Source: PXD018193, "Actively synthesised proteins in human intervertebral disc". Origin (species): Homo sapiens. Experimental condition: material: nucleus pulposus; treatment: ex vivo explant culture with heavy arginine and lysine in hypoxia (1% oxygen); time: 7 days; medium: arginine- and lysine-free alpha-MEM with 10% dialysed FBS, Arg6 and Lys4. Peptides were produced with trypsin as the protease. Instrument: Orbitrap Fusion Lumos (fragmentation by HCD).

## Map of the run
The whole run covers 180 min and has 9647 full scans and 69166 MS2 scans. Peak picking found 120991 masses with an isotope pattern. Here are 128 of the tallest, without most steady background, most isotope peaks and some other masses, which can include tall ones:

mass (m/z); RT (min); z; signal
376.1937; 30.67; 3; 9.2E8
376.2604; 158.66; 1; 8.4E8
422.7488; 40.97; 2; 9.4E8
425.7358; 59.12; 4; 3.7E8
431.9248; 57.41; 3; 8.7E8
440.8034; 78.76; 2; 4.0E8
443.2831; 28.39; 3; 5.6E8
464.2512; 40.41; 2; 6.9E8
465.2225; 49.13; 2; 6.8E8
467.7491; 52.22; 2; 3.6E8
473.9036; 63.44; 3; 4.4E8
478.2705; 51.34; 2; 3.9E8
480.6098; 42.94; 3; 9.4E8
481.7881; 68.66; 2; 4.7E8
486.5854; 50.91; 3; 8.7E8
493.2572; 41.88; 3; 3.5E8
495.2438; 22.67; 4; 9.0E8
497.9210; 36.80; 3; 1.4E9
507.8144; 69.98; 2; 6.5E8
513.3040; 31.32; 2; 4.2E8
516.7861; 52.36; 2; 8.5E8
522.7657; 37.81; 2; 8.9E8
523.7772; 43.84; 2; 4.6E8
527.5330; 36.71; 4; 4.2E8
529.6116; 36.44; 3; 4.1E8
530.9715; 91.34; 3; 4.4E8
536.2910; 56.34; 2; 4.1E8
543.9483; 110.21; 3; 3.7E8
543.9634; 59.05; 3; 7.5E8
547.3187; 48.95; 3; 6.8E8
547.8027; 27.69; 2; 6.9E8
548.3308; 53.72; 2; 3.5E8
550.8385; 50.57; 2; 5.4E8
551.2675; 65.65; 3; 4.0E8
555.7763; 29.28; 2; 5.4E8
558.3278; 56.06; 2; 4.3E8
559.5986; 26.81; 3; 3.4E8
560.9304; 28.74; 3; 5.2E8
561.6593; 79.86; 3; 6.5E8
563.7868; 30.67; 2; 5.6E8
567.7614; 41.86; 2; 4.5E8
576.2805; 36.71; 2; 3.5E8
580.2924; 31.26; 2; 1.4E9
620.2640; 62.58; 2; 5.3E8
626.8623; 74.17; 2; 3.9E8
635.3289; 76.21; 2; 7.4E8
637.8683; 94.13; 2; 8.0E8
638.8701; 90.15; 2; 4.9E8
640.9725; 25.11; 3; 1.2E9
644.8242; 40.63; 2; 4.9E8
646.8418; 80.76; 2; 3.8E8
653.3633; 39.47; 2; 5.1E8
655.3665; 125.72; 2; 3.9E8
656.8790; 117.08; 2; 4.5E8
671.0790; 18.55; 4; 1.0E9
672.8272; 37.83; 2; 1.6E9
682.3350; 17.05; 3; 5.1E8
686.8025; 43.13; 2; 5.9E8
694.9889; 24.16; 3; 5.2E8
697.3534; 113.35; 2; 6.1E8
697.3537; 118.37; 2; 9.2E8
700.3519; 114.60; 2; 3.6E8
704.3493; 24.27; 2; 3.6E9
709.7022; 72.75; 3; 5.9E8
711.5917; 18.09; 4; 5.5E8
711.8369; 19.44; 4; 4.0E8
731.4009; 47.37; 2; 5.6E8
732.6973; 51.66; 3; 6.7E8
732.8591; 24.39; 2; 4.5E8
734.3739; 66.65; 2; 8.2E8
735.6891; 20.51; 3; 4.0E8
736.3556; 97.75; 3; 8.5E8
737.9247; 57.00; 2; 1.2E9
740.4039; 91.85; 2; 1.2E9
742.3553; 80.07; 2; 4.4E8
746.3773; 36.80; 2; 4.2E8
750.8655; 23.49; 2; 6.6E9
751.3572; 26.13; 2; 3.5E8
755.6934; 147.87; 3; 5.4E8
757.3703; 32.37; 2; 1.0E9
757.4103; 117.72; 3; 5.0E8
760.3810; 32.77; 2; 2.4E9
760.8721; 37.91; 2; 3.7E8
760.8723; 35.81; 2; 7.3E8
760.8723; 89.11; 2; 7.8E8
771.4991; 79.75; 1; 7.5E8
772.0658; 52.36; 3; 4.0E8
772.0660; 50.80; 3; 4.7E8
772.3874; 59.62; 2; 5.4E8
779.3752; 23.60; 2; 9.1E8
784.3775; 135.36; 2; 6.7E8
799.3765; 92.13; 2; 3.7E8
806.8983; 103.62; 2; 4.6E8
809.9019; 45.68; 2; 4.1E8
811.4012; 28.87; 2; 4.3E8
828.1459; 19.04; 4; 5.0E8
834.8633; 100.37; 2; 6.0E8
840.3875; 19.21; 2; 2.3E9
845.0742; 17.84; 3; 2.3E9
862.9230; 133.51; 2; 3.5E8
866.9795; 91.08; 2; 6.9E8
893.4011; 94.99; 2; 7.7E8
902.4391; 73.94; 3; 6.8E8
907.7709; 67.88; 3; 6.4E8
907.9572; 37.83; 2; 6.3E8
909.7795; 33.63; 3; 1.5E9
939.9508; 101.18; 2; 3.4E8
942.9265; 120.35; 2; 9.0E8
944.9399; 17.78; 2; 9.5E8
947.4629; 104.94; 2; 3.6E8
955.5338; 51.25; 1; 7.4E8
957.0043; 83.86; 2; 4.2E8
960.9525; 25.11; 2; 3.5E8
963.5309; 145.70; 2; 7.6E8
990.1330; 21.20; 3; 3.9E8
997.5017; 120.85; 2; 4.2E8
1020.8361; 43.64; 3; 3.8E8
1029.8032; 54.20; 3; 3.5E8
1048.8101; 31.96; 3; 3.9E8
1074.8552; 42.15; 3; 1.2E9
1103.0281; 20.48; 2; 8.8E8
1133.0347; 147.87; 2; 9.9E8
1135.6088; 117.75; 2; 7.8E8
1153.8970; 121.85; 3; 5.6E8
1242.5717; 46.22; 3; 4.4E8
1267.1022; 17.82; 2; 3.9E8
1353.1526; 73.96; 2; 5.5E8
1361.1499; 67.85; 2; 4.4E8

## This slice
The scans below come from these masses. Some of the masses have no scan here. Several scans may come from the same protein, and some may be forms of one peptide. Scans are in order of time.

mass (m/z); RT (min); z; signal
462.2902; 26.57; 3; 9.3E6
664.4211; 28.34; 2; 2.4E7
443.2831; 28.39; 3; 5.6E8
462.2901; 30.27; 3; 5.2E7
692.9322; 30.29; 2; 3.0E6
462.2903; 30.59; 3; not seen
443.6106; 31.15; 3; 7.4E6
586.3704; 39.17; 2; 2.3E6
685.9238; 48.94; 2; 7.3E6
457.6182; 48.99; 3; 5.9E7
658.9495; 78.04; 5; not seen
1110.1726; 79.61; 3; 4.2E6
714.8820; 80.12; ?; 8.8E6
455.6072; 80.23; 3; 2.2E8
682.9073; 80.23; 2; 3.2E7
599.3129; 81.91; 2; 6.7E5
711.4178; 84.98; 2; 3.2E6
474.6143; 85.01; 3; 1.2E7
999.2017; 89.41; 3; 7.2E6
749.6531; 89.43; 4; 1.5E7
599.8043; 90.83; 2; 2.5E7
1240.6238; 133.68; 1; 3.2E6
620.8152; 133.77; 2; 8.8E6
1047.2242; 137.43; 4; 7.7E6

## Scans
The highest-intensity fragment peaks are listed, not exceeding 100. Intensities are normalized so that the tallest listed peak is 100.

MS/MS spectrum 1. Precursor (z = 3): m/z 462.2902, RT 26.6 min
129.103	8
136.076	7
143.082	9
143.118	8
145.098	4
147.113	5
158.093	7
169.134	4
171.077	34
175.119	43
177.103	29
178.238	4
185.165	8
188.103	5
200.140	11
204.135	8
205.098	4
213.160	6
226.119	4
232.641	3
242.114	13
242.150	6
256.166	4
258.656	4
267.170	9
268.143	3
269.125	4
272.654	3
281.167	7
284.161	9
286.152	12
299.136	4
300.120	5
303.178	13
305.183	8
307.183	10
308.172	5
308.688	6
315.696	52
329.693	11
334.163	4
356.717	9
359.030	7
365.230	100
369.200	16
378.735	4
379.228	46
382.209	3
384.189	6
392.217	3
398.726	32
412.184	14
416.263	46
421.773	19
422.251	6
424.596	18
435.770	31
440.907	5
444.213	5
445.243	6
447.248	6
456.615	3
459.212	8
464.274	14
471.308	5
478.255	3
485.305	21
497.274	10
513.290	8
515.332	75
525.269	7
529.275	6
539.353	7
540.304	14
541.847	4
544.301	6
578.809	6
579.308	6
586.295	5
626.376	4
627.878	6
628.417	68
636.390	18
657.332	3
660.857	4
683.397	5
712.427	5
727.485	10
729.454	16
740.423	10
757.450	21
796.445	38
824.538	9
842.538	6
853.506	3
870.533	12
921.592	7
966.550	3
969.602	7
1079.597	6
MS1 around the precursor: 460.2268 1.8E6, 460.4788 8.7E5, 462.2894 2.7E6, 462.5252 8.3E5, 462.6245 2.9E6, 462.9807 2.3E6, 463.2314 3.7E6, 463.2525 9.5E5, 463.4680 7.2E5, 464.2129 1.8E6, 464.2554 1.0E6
Labelled peaks:
  175.119 y1
  303.178 y2
  416.263 y3
  515.332 y4
  628.417 y5
  727.485 y6
  824.538 y7
  921.592 y8
  539.353 y9^2+
  636.390 y10^2+
  424.596 y10^3+
  308.172 b2
  464.274 b3
  232.641 b3^2+
  281.167 b4^2+
  329.693 b5^2+
  757.450 b6
  379.228 b6^2+
  870.533 b7
  435.770 b7^2+
  969.602 b8
  485.305 b8^2+
  541.847 b9^2+
  158.093 y1-17
  286.152 y2-17
  627.878 y10-17^2+
  447.248 b3-17
  544.301 b4-17
  272.654 b4-17^2+
  740.423 b6-17
  853.506 b7-17
  729.454 a6
  842.538 a7
  456.615 precursor-17^3+
  185.165 int(VI-28)
  213.160 int(VI)
  242.150 int(LQ)
Plausible peptides: {"LH(+57.02)RPPVIVLQR": "leaning, 75%", "(+57.02)-LHRPPVIVLQR": "doubtful, 15%"}
Localization is not certain.
From: Serine protease HTRA1 (HTRA1, Q92743)

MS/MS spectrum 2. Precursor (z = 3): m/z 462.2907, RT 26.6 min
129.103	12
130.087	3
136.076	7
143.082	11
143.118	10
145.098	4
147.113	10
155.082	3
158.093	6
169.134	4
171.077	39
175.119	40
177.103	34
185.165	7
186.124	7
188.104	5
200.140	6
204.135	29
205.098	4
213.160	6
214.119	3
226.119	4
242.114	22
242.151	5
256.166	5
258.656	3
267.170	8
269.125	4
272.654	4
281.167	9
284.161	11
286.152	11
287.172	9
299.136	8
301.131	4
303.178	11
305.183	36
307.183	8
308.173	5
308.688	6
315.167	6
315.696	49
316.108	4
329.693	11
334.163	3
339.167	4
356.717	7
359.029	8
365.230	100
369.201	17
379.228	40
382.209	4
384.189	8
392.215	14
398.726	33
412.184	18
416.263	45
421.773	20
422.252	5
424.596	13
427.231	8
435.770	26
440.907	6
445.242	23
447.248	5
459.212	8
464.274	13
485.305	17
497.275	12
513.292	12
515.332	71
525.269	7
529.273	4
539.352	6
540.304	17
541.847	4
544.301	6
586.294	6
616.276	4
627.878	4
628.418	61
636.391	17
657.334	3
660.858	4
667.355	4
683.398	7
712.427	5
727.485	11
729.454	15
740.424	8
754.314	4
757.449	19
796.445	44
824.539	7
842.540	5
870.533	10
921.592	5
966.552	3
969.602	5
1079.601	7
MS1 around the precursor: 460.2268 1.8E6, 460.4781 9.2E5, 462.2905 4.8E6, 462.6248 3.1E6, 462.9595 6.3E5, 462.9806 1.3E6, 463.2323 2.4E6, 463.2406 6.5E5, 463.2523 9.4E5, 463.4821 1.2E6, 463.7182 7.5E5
Labelled peaks:
  175.119 y1
  303.178 y2
  416.263 y3
  515.332 y4
  628.418 y5
  727.485 y6
  824.539 y7
  921.592 y8
  539.352 y9^2+
  636.391 y10^2+
  424.596 y10^3+
  308.173 b2
  464.274 b3
  281.167 b4^2+
  329.693 b5^2+
  757.449 b6
  379.228 b6^2+
  870.533 b7
  435.770 b7^2+
  969.602 b8
  485.305 b8^2+
  541.847 b9^2+
  158.093 y1-17
  286.152 y2-17
  627.878 y10-17^2+
  447.248 b3-17
  544.301 b4-17
  272.654 b4-17^2+
  740.424 b6-17
  729.454 a6
  842.540 a7
Plausible peptides: {"LH(+57.02)RPPVIVLQR": "leaning, 80%", "(+57.02)-LHRPPVIVLQR": "doubtful, 10%"}
Localization is not certain.
From: Serine protease HTRA1 (HTRA1, Q92743)

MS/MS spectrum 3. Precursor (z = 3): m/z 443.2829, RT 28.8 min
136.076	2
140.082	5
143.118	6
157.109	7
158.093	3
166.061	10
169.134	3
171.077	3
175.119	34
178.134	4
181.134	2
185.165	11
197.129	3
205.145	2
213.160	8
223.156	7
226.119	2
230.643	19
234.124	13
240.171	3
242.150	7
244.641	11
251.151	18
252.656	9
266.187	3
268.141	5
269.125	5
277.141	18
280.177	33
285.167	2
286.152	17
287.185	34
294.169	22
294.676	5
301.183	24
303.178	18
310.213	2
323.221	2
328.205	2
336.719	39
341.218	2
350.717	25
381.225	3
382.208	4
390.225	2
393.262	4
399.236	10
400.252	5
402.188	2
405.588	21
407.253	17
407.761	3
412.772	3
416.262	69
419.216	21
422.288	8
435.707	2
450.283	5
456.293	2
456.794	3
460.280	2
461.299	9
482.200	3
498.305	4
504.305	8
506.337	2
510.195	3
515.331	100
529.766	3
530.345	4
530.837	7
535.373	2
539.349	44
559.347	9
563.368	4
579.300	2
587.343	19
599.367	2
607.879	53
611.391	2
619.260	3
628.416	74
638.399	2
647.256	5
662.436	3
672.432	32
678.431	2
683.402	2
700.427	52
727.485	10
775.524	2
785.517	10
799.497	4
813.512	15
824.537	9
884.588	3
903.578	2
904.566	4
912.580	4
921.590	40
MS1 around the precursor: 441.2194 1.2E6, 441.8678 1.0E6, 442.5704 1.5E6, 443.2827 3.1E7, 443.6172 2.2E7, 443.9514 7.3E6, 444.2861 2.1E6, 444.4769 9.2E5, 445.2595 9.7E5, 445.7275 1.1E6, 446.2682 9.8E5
Labelled peaks:
  175.119 y1
  303.178 y2
  416.262 y3
  515.331 y4
  628.416 y5
  727.485 y6
  824.537 y7
  412.772 y7^2+
  921.590 y8
  461.299 y8^2+
  539.349 y9^2+
  607.879 y10^2+
  405.588 y10^3+
  251.151 b2
  407.253 b3
  504.305 b4
  252.656 b4^2+
  301.183 b5^2+
  700.427 b6
  350.717 b6^2+
  813.512 b7
  912.580 b8
  456.794 b8^2+
  157.109 y1-18
  158.093 y1-17
  285.167 y2-18
  286.152 y2-17
  399.236 y3-17
  498.305 y4-17
  611.391 y5-17
  904.566 y8-17
  530.837 y9-17^2+
  599.367 y10-17^2+
  390.225 b3-17
  683.402 b6-17
  223.156 a2
  672.432 a6
  785.517 a7
  884.588 a8
  169.134 int(PV-28)
  185.165 int(VI-28)
  197.129 int(PV)
  213.160 int(VI)
  242.150 int(LQ)
  294.169 int(HR)
  310.213 int(PVI)
  341.218 int(VLQ)
  450.283 int(RPPV)
  506.337 int(PPVIV)
Plausible peptides: {"LHRPPVIVLQR": "confident, 99%"}
From: Serine protease HTRA1 (HTRA1, Q92743)

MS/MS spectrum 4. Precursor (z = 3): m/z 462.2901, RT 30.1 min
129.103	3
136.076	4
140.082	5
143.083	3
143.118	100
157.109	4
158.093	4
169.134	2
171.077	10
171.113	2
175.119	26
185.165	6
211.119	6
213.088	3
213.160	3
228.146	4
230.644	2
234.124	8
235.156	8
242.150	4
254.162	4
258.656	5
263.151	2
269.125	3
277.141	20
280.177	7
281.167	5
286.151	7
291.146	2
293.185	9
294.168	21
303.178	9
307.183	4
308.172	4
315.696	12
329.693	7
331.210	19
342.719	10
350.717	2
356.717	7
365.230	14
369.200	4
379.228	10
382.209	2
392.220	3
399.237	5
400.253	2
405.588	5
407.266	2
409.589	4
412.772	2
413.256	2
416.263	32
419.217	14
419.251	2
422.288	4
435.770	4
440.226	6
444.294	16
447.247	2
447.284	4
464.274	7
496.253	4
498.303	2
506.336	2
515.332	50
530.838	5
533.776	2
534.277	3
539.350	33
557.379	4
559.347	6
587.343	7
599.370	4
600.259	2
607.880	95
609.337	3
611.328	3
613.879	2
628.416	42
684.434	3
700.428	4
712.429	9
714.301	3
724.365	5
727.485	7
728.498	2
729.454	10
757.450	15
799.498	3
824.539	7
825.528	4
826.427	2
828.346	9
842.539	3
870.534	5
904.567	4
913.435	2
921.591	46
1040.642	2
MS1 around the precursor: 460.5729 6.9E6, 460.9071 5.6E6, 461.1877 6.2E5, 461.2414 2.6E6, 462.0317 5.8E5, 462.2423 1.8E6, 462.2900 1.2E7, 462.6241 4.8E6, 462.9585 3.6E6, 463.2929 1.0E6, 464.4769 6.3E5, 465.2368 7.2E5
Compared with scan 3, this peptide measures about 57.02 Da heavier. The peaks in common include that scan's y5, y6, y7, y7^2+, y8, y9^2+, y10^2+ and y10^3+. Shifted by that mass, divided by the ion's charge: that scan's b2 to 308.172, b3 to 464.274, b4^2+ to 281.167, b5^2+ to 329.693, b6 to 757.450.
Labelled peaks:
  175.119 y1
  303.178 y2
  416.263 y3
  515.332 y4
  628.416 y5
  727.485 y6
  824.539 y7
  412.772 y7^2+
  921.591 y8
  539.350 y9^2+
  607.880 y10^2+
  405.588 y10^3+
  171.113 b1
  308.172 b2
  464.274 b3
  281.167 b4^2+
  329.693 b5^2+
  757.450 b6
  379.228 b6^2+
  870.534 b7
  435.770 b7^2+
  157.109 y1-18
  158.093 y1-17
  286.151 y2-17
  399.237 y3-17
  498.303 y4-17
  904.567 y8-17
  530.838 y9-17^2+
  599.370 y10-17^2+
  447.247 b3-17
  143.118 a1
  280.177 a2
  729.454 a6
  842.539 a7
  185.165 int(VI-28)
  213.160 int(VI)
  242.150 int(LQ)
  254.162 int(RP)
  294.168 int(HR)
  407.266 int(PPVI)
  506.336 int(PPVIV)
Plausible peptides: {"(+57.02)-LHRPPVIVLQR": "fairly confident, 90%"}
From: Serine protease HTRA1 (HTRA1, Q92743)

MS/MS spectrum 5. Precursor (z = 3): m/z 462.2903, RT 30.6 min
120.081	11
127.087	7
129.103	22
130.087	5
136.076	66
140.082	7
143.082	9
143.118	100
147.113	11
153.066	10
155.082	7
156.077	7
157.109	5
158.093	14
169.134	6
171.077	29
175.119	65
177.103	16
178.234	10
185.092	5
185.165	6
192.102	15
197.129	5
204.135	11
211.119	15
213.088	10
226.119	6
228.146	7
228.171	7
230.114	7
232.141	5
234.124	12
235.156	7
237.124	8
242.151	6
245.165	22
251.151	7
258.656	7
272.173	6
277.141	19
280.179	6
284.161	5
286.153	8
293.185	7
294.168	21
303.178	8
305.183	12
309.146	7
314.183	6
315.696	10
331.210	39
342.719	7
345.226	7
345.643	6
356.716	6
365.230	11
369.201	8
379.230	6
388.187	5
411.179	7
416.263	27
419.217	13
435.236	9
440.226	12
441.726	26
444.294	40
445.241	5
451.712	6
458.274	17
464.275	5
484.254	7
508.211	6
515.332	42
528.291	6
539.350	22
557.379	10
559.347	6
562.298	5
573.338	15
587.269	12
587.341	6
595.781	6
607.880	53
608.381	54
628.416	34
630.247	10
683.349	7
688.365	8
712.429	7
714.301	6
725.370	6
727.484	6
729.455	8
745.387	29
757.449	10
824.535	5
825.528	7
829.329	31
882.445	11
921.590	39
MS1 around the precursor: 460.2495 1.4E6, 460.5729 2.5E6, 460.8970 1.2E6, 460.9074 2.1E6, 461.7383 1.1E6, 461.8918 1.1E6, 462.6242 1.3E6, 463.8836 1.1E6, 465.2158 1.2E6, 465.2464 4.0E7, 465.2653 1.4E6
Same precursor as scan 4. The peaks in common include that scan's y3, y4, y5, y6, y7, y8, y9^2+ and y10^2+.
Labelled peaks:
  175.119 y1
  303.178 y2
  416.263 y3
  515.332 y4
  628.416 y5
  727.484 y6
  824.535 y7
  921.590 y8
  539.350 y9^2+
  607.880 y10^2+
  464.275 b3
  757.449 b6
  379.230 b6^2+
  157.109 y1-18
  158.093 y1-17
  286.153 y2-17
  143.118 a1
  280.179 a2
  729.455 a6
  608.381 y10^2+ iso1
Plausible peptides: {"(+57.02)-LHRPPVIVLQR": "fairly confident, 85%", "anything else": "doubtful, 15%"}
From: Serine protease HTRA1 (HTRA1, Q92743)

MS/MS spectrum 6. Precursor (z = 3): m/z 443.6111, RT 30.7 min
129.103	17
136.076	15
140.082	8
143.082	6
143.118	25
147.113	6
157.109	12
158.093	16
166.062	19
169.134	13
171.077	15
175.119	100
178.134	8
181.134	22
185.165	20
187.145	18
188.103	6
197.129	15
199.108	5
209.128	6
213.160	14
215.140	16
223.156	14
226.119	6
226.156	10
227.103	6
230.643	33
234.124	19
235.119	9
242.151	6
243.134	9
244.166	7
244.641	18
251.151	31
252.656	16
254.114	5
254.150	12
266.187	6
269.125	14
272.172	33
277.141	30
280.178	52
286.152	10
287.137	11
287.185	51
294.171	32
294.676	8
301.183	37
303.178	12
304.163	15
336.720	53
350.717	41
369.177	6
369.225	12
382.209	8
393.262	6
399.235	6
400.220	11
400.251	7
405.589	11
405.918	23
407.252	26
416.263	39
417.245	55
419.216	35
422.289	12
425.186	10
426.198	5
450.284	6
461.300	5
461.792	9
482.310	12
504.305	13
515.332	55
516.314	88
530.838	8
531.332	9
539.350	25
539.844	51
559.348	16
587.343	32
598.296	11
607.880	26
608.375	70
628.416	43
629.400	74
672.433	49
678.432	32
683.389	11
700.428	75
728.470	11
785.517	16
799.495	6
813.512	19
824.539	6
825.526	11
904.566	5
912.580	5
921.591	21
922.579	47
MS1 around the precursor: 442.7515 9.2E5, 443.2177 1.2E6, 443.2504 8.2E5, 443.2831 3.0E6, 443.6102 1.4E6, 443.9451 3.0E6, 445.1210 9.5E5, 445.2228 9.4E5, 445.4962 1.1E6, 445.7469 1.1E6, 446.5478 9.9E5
Against scan 3, this peptide measures about 0.98 Da heavier. Recurring here: scan 3's b4, b4^2+, b5^2+, b6, b6^2+, b7, b8 and y1. Shifted by that mass: that scan's y2 to 304.163, y3 to 417.245, y4 to 516.314, y5 to 629.400, y6 to 728.470.
Labelled peaks:
  175.119 y1
  304.163 y2
  417.245 y3
  209.128 y3^2+
  516.314 y4
  629.400 y5
  728.470 y6
  825.526 y7
  922.579 y8
  461.792 y8^2+
  539.844 y9^2+
  608.375 y10^2+
  405.918 y10^3+
  251.151 b2
  407.252 b3
  504.305 b4
  252.656 b4^2+
  301.183 b5^2+
  700.428 b6
  350.717 b6^2+
  813.512 b7
  912.580 b8
  157.109 y1-18
  158.093 y1-17
  286.152 y2-18
  287.137 y2-17
  399.235 y3-18
  400.220 y3-17
  531.332 y9-17^2+
  223.156 a2
  672.433 a6
  785.517 a7
  169.134 int(PV-28)
  185.165 int(VI-28)
  197.129 int(PV)
  213.160 int(VI)
  215.140 int(LQ(+0.98)-28)
  243.134 int(LQ(+0.98))
  294.171 int(HR)
  450.284 int(RPPV)
Plausible peptides: {"LHRPPVIVLQ(+0.98)R": "confident, 98%"}
From: Serine protease HTRA1 (HTRA1, Q92743)

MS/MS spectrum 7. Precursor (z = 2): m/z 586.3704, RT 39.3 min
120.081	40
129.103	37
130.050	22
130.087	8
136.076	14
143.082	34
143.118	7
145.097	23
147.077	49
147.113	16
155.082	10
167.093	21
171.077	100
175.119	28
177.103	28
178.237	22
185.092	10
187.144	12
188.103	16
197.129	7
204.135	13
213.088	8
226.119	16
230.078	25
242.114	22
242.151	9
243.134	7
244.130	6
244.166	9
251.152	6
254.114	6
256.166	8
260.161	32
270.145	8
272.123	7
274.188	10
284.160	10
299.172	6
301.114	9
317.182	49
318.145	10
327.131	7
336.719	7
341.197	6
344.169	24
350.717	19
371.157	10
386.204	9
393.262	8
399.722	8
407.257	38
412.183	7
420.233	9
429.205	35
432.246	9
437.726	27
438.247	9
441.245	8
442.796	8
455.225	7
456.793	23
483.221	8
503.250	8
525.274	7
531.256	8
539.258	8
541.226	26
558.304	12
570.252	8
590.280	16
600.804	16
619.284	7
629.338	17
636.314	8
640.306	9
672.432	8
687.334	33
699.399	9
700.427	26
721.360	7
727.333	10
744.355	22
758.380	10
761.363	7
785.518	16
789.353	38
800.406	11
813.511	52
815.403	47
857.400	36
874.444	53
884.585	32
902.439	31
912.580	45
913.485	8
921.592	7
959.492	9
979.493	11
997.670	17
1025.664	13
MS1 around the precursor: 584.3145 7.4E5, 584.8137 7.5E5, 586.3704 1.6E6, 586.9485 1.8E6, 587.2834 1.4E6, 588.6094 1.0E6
Relative to scan 3, the neutral mass is about 156.10 Da lighter. Recurring here: that scan's b2, b3, b6, b6^2+, b7, b8 and b8^2+. Shifted by that mass: that scan's y2 to 147.077 (y1 here), y3 to 260.161 (y2 here).
Labelled peaks:
  147.077 y1
  260.161 y2
  921.592 y8
  251.152 b2
  407.257 b3
  700.427 b6
  350.717 b6^2+
  813.511 b7
  912.580 b8
  456.793 b8^2+
  1025.664 b9
  130.050 y1-17
  242.151 y2-18
  243.134 y2-17
  672.432 a6
  785.518 a7
  884.585 a8
  997.670 a9
Plausible peptides: {"LHRPPVIVLQ": "confident, 99%"}
From: Serine protease HTRA1 (HTRA1, Q92743)

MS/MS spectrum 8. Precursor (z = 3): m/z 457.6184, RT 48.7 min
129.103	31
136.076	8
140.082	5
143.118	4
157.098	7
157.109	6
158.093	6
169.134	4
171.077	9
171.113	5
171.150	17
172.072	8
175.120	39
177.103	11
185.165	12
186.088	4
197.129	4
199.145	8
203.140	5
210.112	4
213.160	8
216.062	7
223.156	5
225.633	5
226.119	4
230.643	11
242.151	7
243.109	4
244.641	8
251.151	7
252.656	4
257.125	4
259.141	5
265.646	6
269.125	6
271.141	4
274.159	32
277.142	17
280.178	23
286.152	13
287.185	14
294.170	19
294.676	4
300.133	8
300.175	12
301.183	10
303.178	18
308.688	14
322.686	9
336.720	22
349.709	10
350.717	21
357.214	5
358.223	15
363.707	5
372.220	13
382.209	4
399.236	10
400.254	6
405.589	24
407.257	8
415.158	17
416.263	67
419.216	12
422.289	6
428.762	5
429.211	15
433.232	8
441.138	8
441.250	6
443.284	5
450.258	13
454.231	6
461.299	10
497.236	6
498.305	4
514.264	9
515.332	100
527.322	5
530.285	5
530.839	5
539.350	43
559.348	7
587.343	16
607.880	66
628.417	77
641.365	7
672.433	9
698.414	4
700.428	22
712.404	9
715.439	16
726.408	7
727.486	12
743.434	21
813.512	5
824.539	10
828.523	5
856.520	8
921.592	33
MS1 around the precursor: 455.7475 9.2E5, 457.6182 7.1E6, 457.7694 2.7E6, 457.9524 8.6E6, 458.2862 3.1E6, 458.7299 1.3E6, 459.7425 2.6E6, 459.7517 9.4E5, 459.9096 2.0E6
Relative to scan 4, this peptide measures about 14.02 Da lighter. Recurring here: that scan's y4, y5, y6, y7, y8, y9^2+, y10^2+ and y10^3+. Shifted by that mass, divided by the ion's charge: scan 4's b1 to 157.098, b3 to 450.258, b4^2+ to 274.159, b5^2+ to 322.686, b6 to 743.434.
Labelled peaks:
  175.120 y1
  303.178 y2
  416.263 y3
  515.332 y4
  628.417 y5
  727.486 y6
  824.539 y7
  921.592 y8
  461.299 y8^2+
  539.350 y9^2+
  607.880 y10^2+
  405.589 y10^3+
  157.098 b1
  450.258 b3
  225.633 b3^2+
  274.159 b4^2+
  322.686 b5^2+
  743.434 b6
  372.220 b6^2+
  856.520 b7
  428.762 b7^2+
  157.109 y1-18
  158.093 y1-17
  286.152 y2-17
  399.236 y3-17
  498.305 y4-17
  530.839 y9-17^2+
  433.232 b3-17
  530.285 b4-17
  265.646 b4-17^2+
  726.408 b6-17
  363.707 b6-17^2+
  129.103 a1
  715.439 a6
  828.523 a7
  169.134 int(PV-28)
  185.165 int(VI-28)
  197.129 int(PV)
  213.160 int(VI)
  242.151 int(LQ)
  294.170 int(HR)
Plausible peptides: {"(+43.01)-LHRPPVIVLQR": "fairly confident, 90%"}
From: Serine protease HTRA1 (HTRA1, Q92743)

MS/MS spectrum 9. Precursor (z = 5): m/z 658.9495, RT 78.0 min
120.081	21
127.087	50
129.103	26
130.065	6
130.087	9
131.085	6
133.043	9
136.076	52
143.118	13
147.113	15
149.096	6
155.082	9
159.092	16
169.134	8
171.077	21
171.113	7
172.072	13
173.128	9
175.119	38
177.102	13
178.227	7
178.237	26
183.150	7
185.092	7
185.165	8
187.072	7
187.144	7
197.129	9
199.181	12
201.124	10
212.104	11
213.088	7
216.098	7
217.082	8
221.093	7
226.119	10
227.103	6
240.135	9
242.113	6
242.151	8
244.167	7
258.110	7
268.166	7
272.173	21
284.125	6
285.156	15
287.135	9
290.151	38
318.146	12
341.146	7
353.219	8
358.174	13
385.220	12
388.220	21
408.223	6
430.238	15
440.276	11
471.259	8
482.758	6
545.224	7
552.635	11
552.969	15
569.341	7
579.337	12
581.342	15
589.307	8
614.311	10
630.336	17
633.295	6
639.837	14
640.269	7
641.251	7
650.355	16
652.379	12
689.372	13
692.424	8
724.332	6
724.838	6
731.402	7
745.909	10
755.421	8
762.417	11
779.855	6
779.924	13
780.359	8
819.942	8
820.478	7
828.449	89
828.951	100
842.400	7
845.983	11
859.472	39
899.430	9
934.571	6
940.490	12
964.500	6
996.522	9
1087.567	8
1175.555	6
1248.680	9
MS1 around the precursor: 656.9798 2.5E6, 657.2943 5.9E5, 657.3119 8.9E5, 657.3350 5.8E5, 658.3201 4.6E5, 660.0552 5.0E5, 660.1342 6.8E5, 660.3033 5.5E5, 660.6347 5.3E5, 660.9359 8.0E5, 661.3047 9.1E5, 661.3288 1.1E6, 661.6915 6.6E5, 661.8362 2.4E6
Labelled peaks:
  175.119 y1
  440.276 y3
  755.421 y6
  589.307 y10^2+
  639.837 y11^2+
  689.372 y12^2+
  745.909 y13^2+
  996.522 y18^2+
  385.220 b3
  581.342 b5
  652.379 b6
  940.490 b10
  1087.567 b11
  650.355 b13^2+
  120.081 immonium F
Plausible peptides: {"REVPVASGSGFIVSEDGLIVTN(+0.98)AHVVTN(+0.98)KHR": "fairly confident, 85%", "anything else": "doubtful, 15%"}
From: Serine protease HTRA1 (HTRA1, Q92743)

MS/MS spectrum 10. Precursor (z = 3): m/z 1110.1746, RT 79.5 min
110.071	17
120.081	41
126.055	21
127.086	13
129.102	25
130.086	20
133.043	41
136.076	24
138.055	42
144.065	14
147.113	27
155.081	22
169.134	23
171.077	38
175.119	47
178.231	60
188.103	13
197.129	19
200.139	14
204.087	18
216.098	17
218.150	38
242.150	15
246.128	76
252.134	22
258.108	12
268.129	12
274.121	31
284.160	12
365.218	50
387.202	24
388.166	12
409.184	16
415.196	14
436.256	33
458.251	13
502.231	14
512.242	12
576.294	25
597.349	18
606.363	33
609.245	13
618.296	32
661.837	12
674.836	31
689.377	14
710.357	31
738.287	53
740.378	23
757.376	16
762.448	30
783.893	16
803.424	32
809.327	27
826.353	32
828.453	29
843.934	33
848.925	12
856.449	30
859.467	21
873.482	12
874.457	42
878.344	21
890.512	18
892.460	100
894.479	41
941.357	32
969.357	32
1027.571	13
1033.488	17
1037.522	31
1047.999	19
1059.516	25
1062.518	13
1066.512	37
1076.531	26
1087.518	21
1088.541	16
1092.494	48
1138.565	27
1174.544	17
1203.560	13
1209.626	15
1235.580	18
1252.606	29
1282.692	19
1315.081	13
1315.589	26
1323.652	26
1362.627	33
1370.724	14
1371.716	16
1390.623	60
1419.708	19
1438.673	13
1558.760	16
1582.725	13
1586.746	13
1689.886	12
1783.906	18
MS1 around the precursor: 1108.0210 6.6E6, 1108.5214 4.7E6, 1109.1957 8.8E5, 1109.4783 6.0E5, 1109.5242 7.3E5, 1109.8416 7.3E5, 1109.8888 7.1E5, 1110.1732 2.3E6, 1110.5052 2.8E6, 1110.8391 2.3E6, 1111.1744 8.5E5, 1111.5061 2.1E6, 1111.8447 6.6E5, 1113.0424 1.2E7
Labelled peaks:
  175.119 y1
  576.294 y4
  689.377 y5
  803.424 y6
  874.457 y7
  1037.522 y8
  1138.565 y9
  1252.606 y10
  1323.652 y11
  1438.673 y12
  1582.725 y14
  597.349 b6
  757.376 b7
  856.449 b8
  1087.518 b10
  1174.544 b11
  1390.623 b13
  1586.746 b15
  1235.580 y10-17
  618.296 y10-17^2+
  828.453 a8
  1059.516 a10
  1362.627 a13
  242.150 int(AGL)
  388.166 int(NLC(+57.02))
  133.043 immonium C(cam)
  136.076 immonium Y
Plausible peptides: {"RAQAGLC(+57.02)VC(+57.02)ASSEPVC(+57.02)GSDANTYANLC(+57.02)QLR": "confident, 99%"}
From: Serine protease HTRA1 (HTRA1, Q92743)

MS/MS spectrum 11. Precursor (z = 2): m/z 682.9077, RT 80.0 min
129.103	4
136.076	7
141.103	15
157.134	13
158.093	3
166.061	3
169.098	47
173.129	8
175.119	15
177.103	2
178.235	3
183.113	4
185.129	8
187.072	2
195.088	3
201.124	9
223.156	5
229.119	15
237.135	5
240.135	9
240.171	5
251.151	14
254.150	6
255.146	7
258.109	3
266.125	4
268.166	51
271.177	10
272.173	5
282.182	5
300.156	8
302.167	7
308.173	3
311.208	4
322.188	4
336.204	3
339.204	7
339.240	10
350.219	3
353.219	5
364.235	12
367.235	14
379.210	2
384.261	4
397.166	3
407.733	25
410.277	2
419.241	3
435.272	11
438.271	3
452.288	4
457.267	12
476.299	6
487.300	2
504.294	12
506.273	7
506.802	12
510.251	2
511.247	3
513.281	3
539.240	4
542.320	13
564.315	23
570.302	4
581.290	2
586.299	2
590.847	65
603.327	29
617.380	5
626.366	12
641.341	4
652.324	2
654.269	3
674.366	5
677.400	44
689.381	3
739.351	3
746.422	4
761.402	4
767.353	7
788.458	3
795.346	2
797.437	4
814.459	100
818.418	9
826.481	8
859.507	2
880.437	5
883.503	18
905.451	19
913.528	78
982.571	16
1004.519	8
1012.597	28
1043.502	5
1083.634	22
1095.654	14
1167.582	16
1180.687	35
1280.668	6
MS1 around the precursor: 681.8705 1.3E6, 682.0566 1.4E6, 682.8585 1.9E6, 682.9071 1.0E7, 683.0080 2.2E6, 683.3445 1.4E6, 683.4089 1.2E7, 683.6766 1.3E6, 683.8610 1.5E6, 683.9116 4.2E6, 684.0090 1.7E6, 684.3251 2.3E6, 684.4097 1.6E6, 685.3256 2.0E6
Labelled peaks:
  175.119 y1
  322.188 y2
  435.272 y3
  564.315 y4
  677.400 y5
  814.459 y6
  407.733 y6^2+
  913.528 y7
  457.267 y7^2+
  1012.597 y8
  506.802 y8^2+
  1083.634 y9
  542.320 y9^2+
  1180.687 y10
  590.847 y10^2+
  626.366 y11^2+
  185.129 b2
  282.182 b3
  353.219 b4
  452.288 b5
  158.093 y1-17
  797.437 y6-17
  157.134 a2
  141.103 int(AP-28)
  169.098 int(AP)
  223.156 int(HI-28)
  237.135 int(VH)
  240.135 int(APA)
  251.151 int(HI)
  268.166 int(PAV)
  336.204 int(VVH)
  339.204 int(APAV)
  350.219 int(VHI)
  367.235 int(PAVV)
  504.294 int(PAVVH)
  617.380 int(PAVVHI)
Plausible peptides: {"IAPAVVHIELFR": "confident, 99%"}
From: Serine protease HTRA1 (HTRA1, Q92743)

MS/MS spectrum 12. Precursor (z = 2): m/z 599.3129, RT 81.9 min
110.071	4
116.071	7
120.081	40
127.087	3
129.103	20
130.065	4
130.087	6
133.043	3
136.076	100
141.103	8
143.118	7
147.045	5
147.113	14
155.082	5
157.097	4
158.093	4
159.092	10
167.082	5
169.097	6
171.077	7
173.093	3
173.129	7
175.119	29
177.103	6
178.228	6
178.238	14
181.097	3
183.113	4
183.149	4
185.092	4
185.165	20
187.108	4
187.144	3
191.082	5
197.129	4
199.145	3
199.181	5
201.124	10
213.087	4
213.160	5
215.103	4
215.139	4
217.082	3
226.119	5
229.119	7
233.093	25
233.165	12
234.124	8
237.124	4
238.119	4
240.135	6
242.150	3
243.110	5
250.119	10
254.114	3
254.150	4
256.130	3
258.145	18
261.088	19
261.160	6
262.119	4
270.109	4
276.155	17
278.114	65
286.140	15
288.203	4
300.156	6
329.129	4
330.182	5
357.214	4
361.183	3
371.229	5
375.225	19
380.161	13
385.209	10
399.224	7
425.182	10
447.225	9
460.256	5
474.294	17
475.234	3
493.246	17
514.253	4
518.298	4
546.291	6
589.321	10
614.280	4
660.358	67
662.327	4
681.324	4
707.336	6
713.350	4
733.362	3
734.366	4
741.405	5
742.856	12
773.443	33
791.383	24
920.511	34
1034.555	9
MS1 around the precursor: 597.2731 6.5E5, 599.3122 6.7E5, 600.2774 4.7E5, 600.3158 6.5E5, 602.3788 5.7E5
Labelled peaks:
  147.113 y1
  276.155 y2
  375.225 y3
  474.294 y4
  589.321 y5
  660.358 y6
  773.443 y7
  920.511 y8
  1034.555 y9
  278.114 b2
  425.182 b3
  129.103 y1-18
  130.087 y1-17
  258.145 y2-18
  357.214 y3-18
  261.088 b2-17
  250.119 a2
  187.108 int(DV-28)
  199.145 int(VV)
  201.124 int(VE-28)
  215.103 int(DV)
  229.119 int(VE)
  233.165 int(FI-28)
  234.124 int(NF-28)
  261.160 int(FI)
  262.119 int(NF)
  286.140 int(ADV)
  300.156 int(IAD)
  385.209 int(ADVV)
  399.224 int(IADV)
  447.225 int(FIAD)
  120.081 immonium F
  136.076 immonium Y
Plausible peptides: {"YNFIADVVEK": "confident, 99%"}
From: Serine protease HTRA1 (HTRA1, Q92743) (or a close relative)

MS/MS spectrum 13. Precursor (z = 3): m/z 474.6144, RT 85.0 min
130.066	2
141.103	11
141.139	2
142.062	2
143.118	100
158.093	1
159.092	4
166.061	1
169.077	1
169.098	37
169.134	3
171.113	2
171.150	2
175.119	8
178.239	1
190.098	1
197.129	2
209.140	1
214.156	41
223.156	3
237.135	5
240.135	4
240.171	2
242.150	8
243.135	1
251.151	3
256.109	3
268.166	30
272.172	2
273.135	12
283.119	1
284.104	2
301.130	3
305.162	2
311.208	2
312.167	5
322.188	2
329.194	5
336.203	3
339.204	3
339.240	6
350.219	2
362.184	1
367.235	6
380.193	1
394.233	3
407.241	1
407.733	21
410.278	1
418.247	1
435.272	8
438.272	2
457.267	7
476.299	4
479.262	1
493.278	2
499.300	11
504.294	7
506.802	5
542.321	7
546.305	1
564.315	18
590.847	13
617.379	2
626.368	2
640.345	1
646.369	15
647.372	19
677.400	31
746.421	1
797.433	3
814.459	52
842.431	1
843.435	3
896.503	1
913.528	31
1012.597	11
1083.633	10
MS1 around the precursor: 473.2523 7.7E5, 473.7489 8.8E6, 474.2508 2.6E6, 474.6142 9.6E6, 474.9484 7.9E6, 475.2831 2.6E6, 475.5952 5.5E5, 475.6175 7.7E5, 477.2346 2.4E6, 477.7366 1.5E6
Compared with scan 11, this peptide measures about 57.02 Da heavier. Recurring here: scan 11's y7, y7^2+, y8, y8^2+, y9, y9^2+, y10^2+ and y11^2+. Shifted by that mass: scan 11's b2 to 242.150, b3 to 339.204.
Labelled peaks:
  175.119 y1
  322.188 y2
  435.272 y3
  564.315 y4
  677.400 y5
  814.459 y6
  407.733 y6^2+
  913.528 y7
  457.267 y7^2+
  1012.597 y8
  506.802 y8^2+
  1083.633 y9
  542.321 y9^2+
  590.847 y10^2+
  394.233 y10^3+
  626.368 y11^2+
  171.113 b1
  242.150 b2
  339.204 b3
  158.093 y1-17
  305.162 y2-17
  418.247 y3-17
  546.305 y4-18
  797.433 y6-17
  896.503 y7-17
  143.118 a1
  214.156 a2
  311.208 a3
  141.103 int(AP-28)
  169.098 int(AP)
  209.140 int(VH-28)
  223.156 int(HI-28)
  237.135 int(VH)
  240.135 int(APA)
  243.135 int(IE)
  251.151 int(HI)
  268.166 int(PAV)
  336.203 int(VVH)
  350.219 int(VHI)
  362.184 int(HIE-18)
  367.235 int(PAVV)
  380.193 int(HIE)
  407.241 int(AVVH)
  479.262 int(VHIE)
  493.278 int(HIEL)
  504.294 int(PAVVH)
  617.379 int(PAVVHI)
Plausible peptides: {"(+57.02)-IAPAVVHIELFR": "fairly confident, 85%", "anything else": "doubtful, 15%"}
From: Serine protease HTRA1 (HTRA1, Q92743)

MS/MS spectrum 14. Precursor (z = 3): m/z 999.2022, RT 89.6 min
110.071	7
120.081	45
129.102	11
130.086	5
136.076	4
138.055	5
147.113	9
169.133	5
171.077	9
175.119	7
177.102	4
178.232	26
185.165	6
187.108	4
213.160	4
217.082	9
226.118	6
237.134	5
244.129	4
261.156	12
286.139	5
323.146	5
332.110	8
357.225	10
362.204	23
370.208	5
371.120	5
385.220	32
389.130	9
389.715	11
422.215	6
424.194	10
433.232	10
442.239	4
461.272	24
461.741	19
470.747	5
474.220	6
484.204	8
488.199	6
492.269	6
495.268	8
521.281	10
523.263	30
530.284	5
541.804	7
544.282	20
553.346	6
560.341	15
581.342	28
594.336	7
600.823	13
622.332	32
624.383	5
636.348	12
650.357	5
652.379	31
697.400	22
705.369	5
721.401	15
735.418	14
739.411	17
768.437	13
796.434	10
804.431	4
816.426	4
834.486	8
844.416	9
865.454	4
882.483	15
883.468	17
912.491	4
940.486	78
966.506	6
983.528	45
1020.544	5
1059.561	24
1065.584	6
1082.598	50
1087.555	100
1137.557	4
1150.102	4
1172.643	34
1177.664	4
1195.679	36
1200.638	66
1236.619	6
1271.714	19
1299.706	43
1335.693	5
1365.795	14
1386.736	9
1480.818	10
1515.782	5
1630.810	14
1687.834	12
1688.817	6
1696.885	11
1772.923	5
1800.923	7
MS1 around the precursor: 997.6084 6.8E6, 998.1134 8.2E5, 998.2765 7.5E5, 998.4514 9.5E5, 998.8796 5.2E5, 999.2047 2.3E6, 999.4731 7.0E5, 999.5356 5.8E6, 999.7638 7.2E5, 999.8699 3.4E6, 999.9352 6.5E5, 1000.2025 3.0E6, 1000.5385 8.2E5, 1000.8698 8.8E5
Relative to scan 9, the neutral mass is about 295.13 Da lighter. Recurring here: that scan's b3, b5, b6, b10, b11 and b13^2+. Shifted by that mass, divided by the ion's charge: scan 9's y11^2+ to 492.269 (y9^2+ here), y12^2+ to 541.804 (y10^2+ here).
Labelled peaks:
  147.113 y1
  261.156 y2
  362.204 y3
  461.272 y4
  560.341 y5
  697.400 y6
  768.437 y7
  882.483 y8
  983.528 y9
  492.269 y9^2+
  1082.598 y10
  541.804 y10^2+
  1195.679 y11
  1365.795 y13
  1480.818 y14
  1696.885 y16
  385.220 b3
  581.342 b5
  652.379 b6
  739.411 b7
  370.208 b7^2+
  796.434 b8
  883.468 b9
  442.239 b9^2+
  940.486 b10
  470.747 b10^2+
  1087.555 b11
  544.282 b11^2+
  1200.638 b12
  600.823 b12^2+
  1299.706 b13
  650.357 b13^2+
  1386.736 b14
  1515.782 b15
  1630.810 b16
  1687.834 b17
  844.416 b17^2+
  1800.923 b18
  1150.102 b23^2+
  129.102 y1-18
  130.086 y1-17
  244.129 y2-17
  966.506 y9-17
  1177.664 y11-18
  721.401 b7-18
  389.715 b8-18^2+
  865.454 b9-18
  433.232 b9-18^2+
  461.741 b10-18^2+
  357.225 a3
  553.346 a5
  624.383 a6
  912.491 a10
  1059.561 a11
  1172.643 a12
  1271.714 a13
  1772.923 a18
  185.165 int(IV-28)
  187.108 int(VS)
  213.160 int(IV)
  217.082 int(SE)
  237.134 int(HV)
  286.139 int(DGL)
  323.146 int(NAH)
  332.110 int(SED)
  389.130 int(SEDG)
  422.215 int(NAHV)
  424.194 int(TNAH)
  110.071 immonium H
  120.081 immonium F
Plausible peptides: {"REVPVASGSGFIVSEDGLIVTNAHVVTNK": "confident, 99%"}
From: Serine protease HTRA1 (HTRA1, Q92743)

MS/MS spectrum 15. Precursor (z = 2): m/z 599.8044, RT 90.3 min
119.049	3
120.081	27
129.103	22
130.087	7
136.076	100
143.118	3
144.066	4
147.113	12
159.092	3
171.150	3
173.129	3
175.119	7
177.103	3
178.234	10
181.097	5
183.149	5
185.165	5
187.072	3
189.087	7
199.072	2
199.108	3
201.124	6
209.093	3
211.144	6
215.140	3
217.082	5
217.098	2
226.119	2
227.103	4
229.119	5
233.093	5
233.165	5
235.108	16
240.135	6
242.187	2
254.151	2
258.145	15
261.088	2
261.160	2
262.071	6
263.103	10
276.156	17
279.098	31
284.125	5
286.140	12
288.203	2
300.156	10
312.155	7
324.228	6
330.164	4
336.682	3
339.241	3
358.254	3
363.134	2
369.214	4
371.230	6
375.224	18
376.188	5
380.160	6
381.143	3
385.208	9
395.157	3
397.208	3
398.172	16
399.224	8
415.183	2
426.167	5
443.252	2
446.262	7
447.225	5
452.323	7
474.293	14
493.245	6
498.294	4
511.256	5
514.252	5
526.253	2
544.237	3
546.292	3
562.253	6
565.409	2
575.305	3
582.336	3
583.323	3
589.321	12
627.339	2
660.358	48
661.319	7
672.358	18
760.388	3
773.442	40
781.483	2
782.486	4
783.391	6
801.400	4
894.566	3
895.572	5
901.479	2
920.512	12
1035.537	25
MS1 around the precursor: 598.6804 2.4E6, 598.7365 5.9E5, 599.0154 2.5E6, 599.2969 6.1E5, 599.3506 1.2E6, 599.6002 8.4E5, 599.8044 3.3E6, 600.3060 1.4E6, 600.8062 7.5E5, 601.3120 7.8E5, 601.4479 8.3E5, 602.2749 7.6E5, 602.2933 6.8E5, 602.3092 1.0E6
Compared with scan 12, this peptide measures about 0.98 Da heavier. Shared peaks include that scan's y1, y2, y3, y4, y5, y6, y7 and y8. Shifted by that mass: scan 12's b2 to 279.098, b3 to 426.167, y9 to 1035.537.
Labelled peaks:
  147.113 y1
  276.156 y2
  375.224 y3
  474.293 y4
  589.321 y5
  660.358 y6
  773.442 y7
  920.512 y8
  1035.537 y9
  279.098 b2
  426.167 b3
  129.103 y1-18
  130.087 y1-17
  258.145 y2-18
  261.088 b2-18
  262.071 b2-17
  398.172 a3
  187.072 int(AD)
  201.124 int(VE-28)
  229.119 int(VE)
  233.165 int(FI-28)
  235.108 int(N(+0.98)F-28)
  261.160 int(FI)
  263.103 int(N(+0.98)F)
  286.140 int(ADV)
  300.156 int(IAD)
  376.188 int(N(+0.98)FI)
  385.208 int(ADVV)
  399.224 int(IADV)
  447.225 int(N(+0.98)FIA)
  120.081 immonium F
  136.076 immonium Y
Plausible peptides: {"YN(+0.98)FIADVVEK": "confident, 99%"}
From: Serine protease HTRA1 (HTRA1, Q92743) (or a close relative)

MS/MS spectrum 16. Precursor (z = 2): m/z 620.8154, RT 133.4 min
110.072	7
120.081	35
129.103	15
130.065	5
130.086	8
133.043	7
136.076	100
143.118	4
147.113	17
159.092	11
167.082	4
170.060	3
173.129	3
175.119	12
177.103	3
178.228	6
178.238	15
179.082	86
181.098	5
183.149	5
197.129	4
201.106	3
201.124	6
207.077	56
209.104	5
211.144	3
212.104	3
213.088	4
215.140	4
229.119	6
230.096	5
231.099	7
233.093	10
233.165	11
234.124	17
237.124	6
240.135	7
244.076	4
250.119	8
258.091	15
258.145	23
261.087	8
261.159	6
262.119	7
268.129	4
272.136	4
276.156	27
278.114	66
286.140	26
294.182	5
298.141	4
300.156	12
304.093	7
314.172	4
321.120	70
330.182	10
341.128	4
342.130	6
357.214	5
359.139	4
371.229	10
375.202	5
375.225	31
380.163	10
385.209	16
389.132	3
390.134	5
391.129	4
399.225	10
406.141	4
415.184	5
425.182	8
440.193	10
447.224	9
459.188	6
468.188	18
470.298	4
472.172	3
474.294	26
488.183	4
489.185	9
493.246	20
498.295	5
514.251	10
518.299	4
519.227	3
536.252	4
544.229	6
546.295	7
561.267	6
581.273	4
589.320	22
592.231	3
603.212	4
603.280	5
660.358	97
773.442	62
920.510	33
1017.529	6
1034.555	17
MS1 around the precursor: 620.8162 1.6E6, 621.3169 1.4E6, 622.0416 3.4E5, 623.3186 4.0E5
Relative to scan 12, this peptide measures about 43.00 Da heavier. The peaks in common include scan 12's y2, y3, y4, y5, y6, y7, y8 and y9. Moved by the same mass: scan 12's b2 to 321.120, b3 to 468.188.
Labelled peaks:
  147.113 y1
  276.156 y2
  375.225 y3
  474.294 y4
  589.320 y5
  660.358 y6
  773.442 y7
  920.510 y8
  1034.555 y9
  207.077 b1
  321.120 b2
  468.188 b3
  581.273 b4
  129.103 y1-18
  130.086 y1-17
  258.145 y2-18
  357.214 y3-18
  1017.529 y9-17
  304.093 b2-17
  179.082 a1
  440.193 a3
  201.124 int(VE-28)
  229.119 int(VE)
  233.165 int(FI-28)
  234.124 int(NF-28)
  261.159 int(FI)
  262.119 int(NF)
  286.140 int(ADV)
  300.156 int(IAD)
  314.172 int(DVV)
  375.202 int(NFI)
  385.209 int(ADVV)
  399.225 int(IADV)
  447.224 int(FIAD)
  120.081 immonium F
  136.076 immonium Y
Plausible peptides: {"(+43.01)-YNFIADVVEK": "fairly confident, 85%", "anything else": "doubtful, 15%"}
From: Serine protease HTRA1 (HTRA1, Q92743) (or a close relative)

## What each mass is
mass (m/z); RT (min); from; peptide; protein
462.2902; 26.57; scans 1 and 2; LH(+57.02)RPPVIVLQR (site uncertain); HTRA1
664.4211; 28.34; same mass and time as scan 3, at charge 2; LHRPPVIVLQR; HTRA1
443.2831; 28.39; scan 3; LHRPPVIVLQR; HTRA1
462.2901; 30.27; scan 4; (+57.02)-LHRPPVIVLQR; HTRA1
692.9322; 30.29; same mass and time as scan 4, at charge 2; (+57.02)-LHRPPVIVLQR; HTRA1
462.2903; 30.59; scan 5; (+57.02)-LHRPPVIVLQR; HTRA1
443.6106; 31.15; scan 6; LHRPPVIVLQ(+0.98)R; HTRA1
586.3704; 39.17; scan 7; LHRPPVIVLQ; HTRA1
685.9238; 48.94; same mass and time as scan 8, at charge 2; (+43.01)-LHRPPVIVLQR; HTRA1
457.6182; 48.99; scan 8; (+43.01)-LHRPPVIVLQR; HTRA1
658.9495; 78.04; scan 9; REVPVASGSGFIVSEDGLIVTN(+0.98)AHVVTN(+0.98)KHR; HTRA1
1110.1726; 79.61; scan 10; RAQAGLC(+57.02)VC(+57.02)ASSEPVC(+57.02)GSDANTYANLC(+57.02)QLR; HTRA1
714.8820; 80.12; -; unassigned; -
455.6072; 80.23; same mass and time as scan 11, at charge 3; IAPAVVHIELFR; HTRA1
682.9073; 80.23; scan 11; IAPAVVHIELFR; HTRA1
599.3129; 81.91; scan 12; YNFIADVVEK; HTRA1 (or a close relative)
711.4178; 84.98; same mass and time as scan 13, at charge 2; (+57.02)-IAPAVVHIELFR; HTRA1
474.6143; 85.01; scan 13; (+57.02)-IAPAVVHIELFR; HTRA1
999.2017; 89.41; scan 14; REVPVASGSGFIVSEDGLIVTNAHVVTNK; HTRA1
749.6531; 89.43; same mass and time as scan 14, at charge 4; REVPVASGSGFIVSEDGLIVTNAHVVTNK; HTRA1
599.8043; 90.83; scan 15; YN(+0.98)FIADVVEK; HTRA1 (or a close relative)
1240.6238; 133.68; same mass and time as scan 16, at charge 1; (+43.01)-YNFIADVVEK; HTRA1 (or a close relative)
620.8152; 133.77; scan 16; (+43.01)-YNFIADVVEK; HTRA1 (or a close relative)
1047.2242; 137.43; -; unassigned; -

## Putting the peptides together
- Scans 1, 2, 3, 4, 5, 6, 7, 8, 9, 10, 11, 12, 13, 14, 15 and 16: 7 peptides of Serine protease HTRA1 (HTRA1, Q92743). These scans cover residues 104-133, 142-152, 169-190 and 197-227 of its 480 residues. 1 of the peptides could also come from a close relative.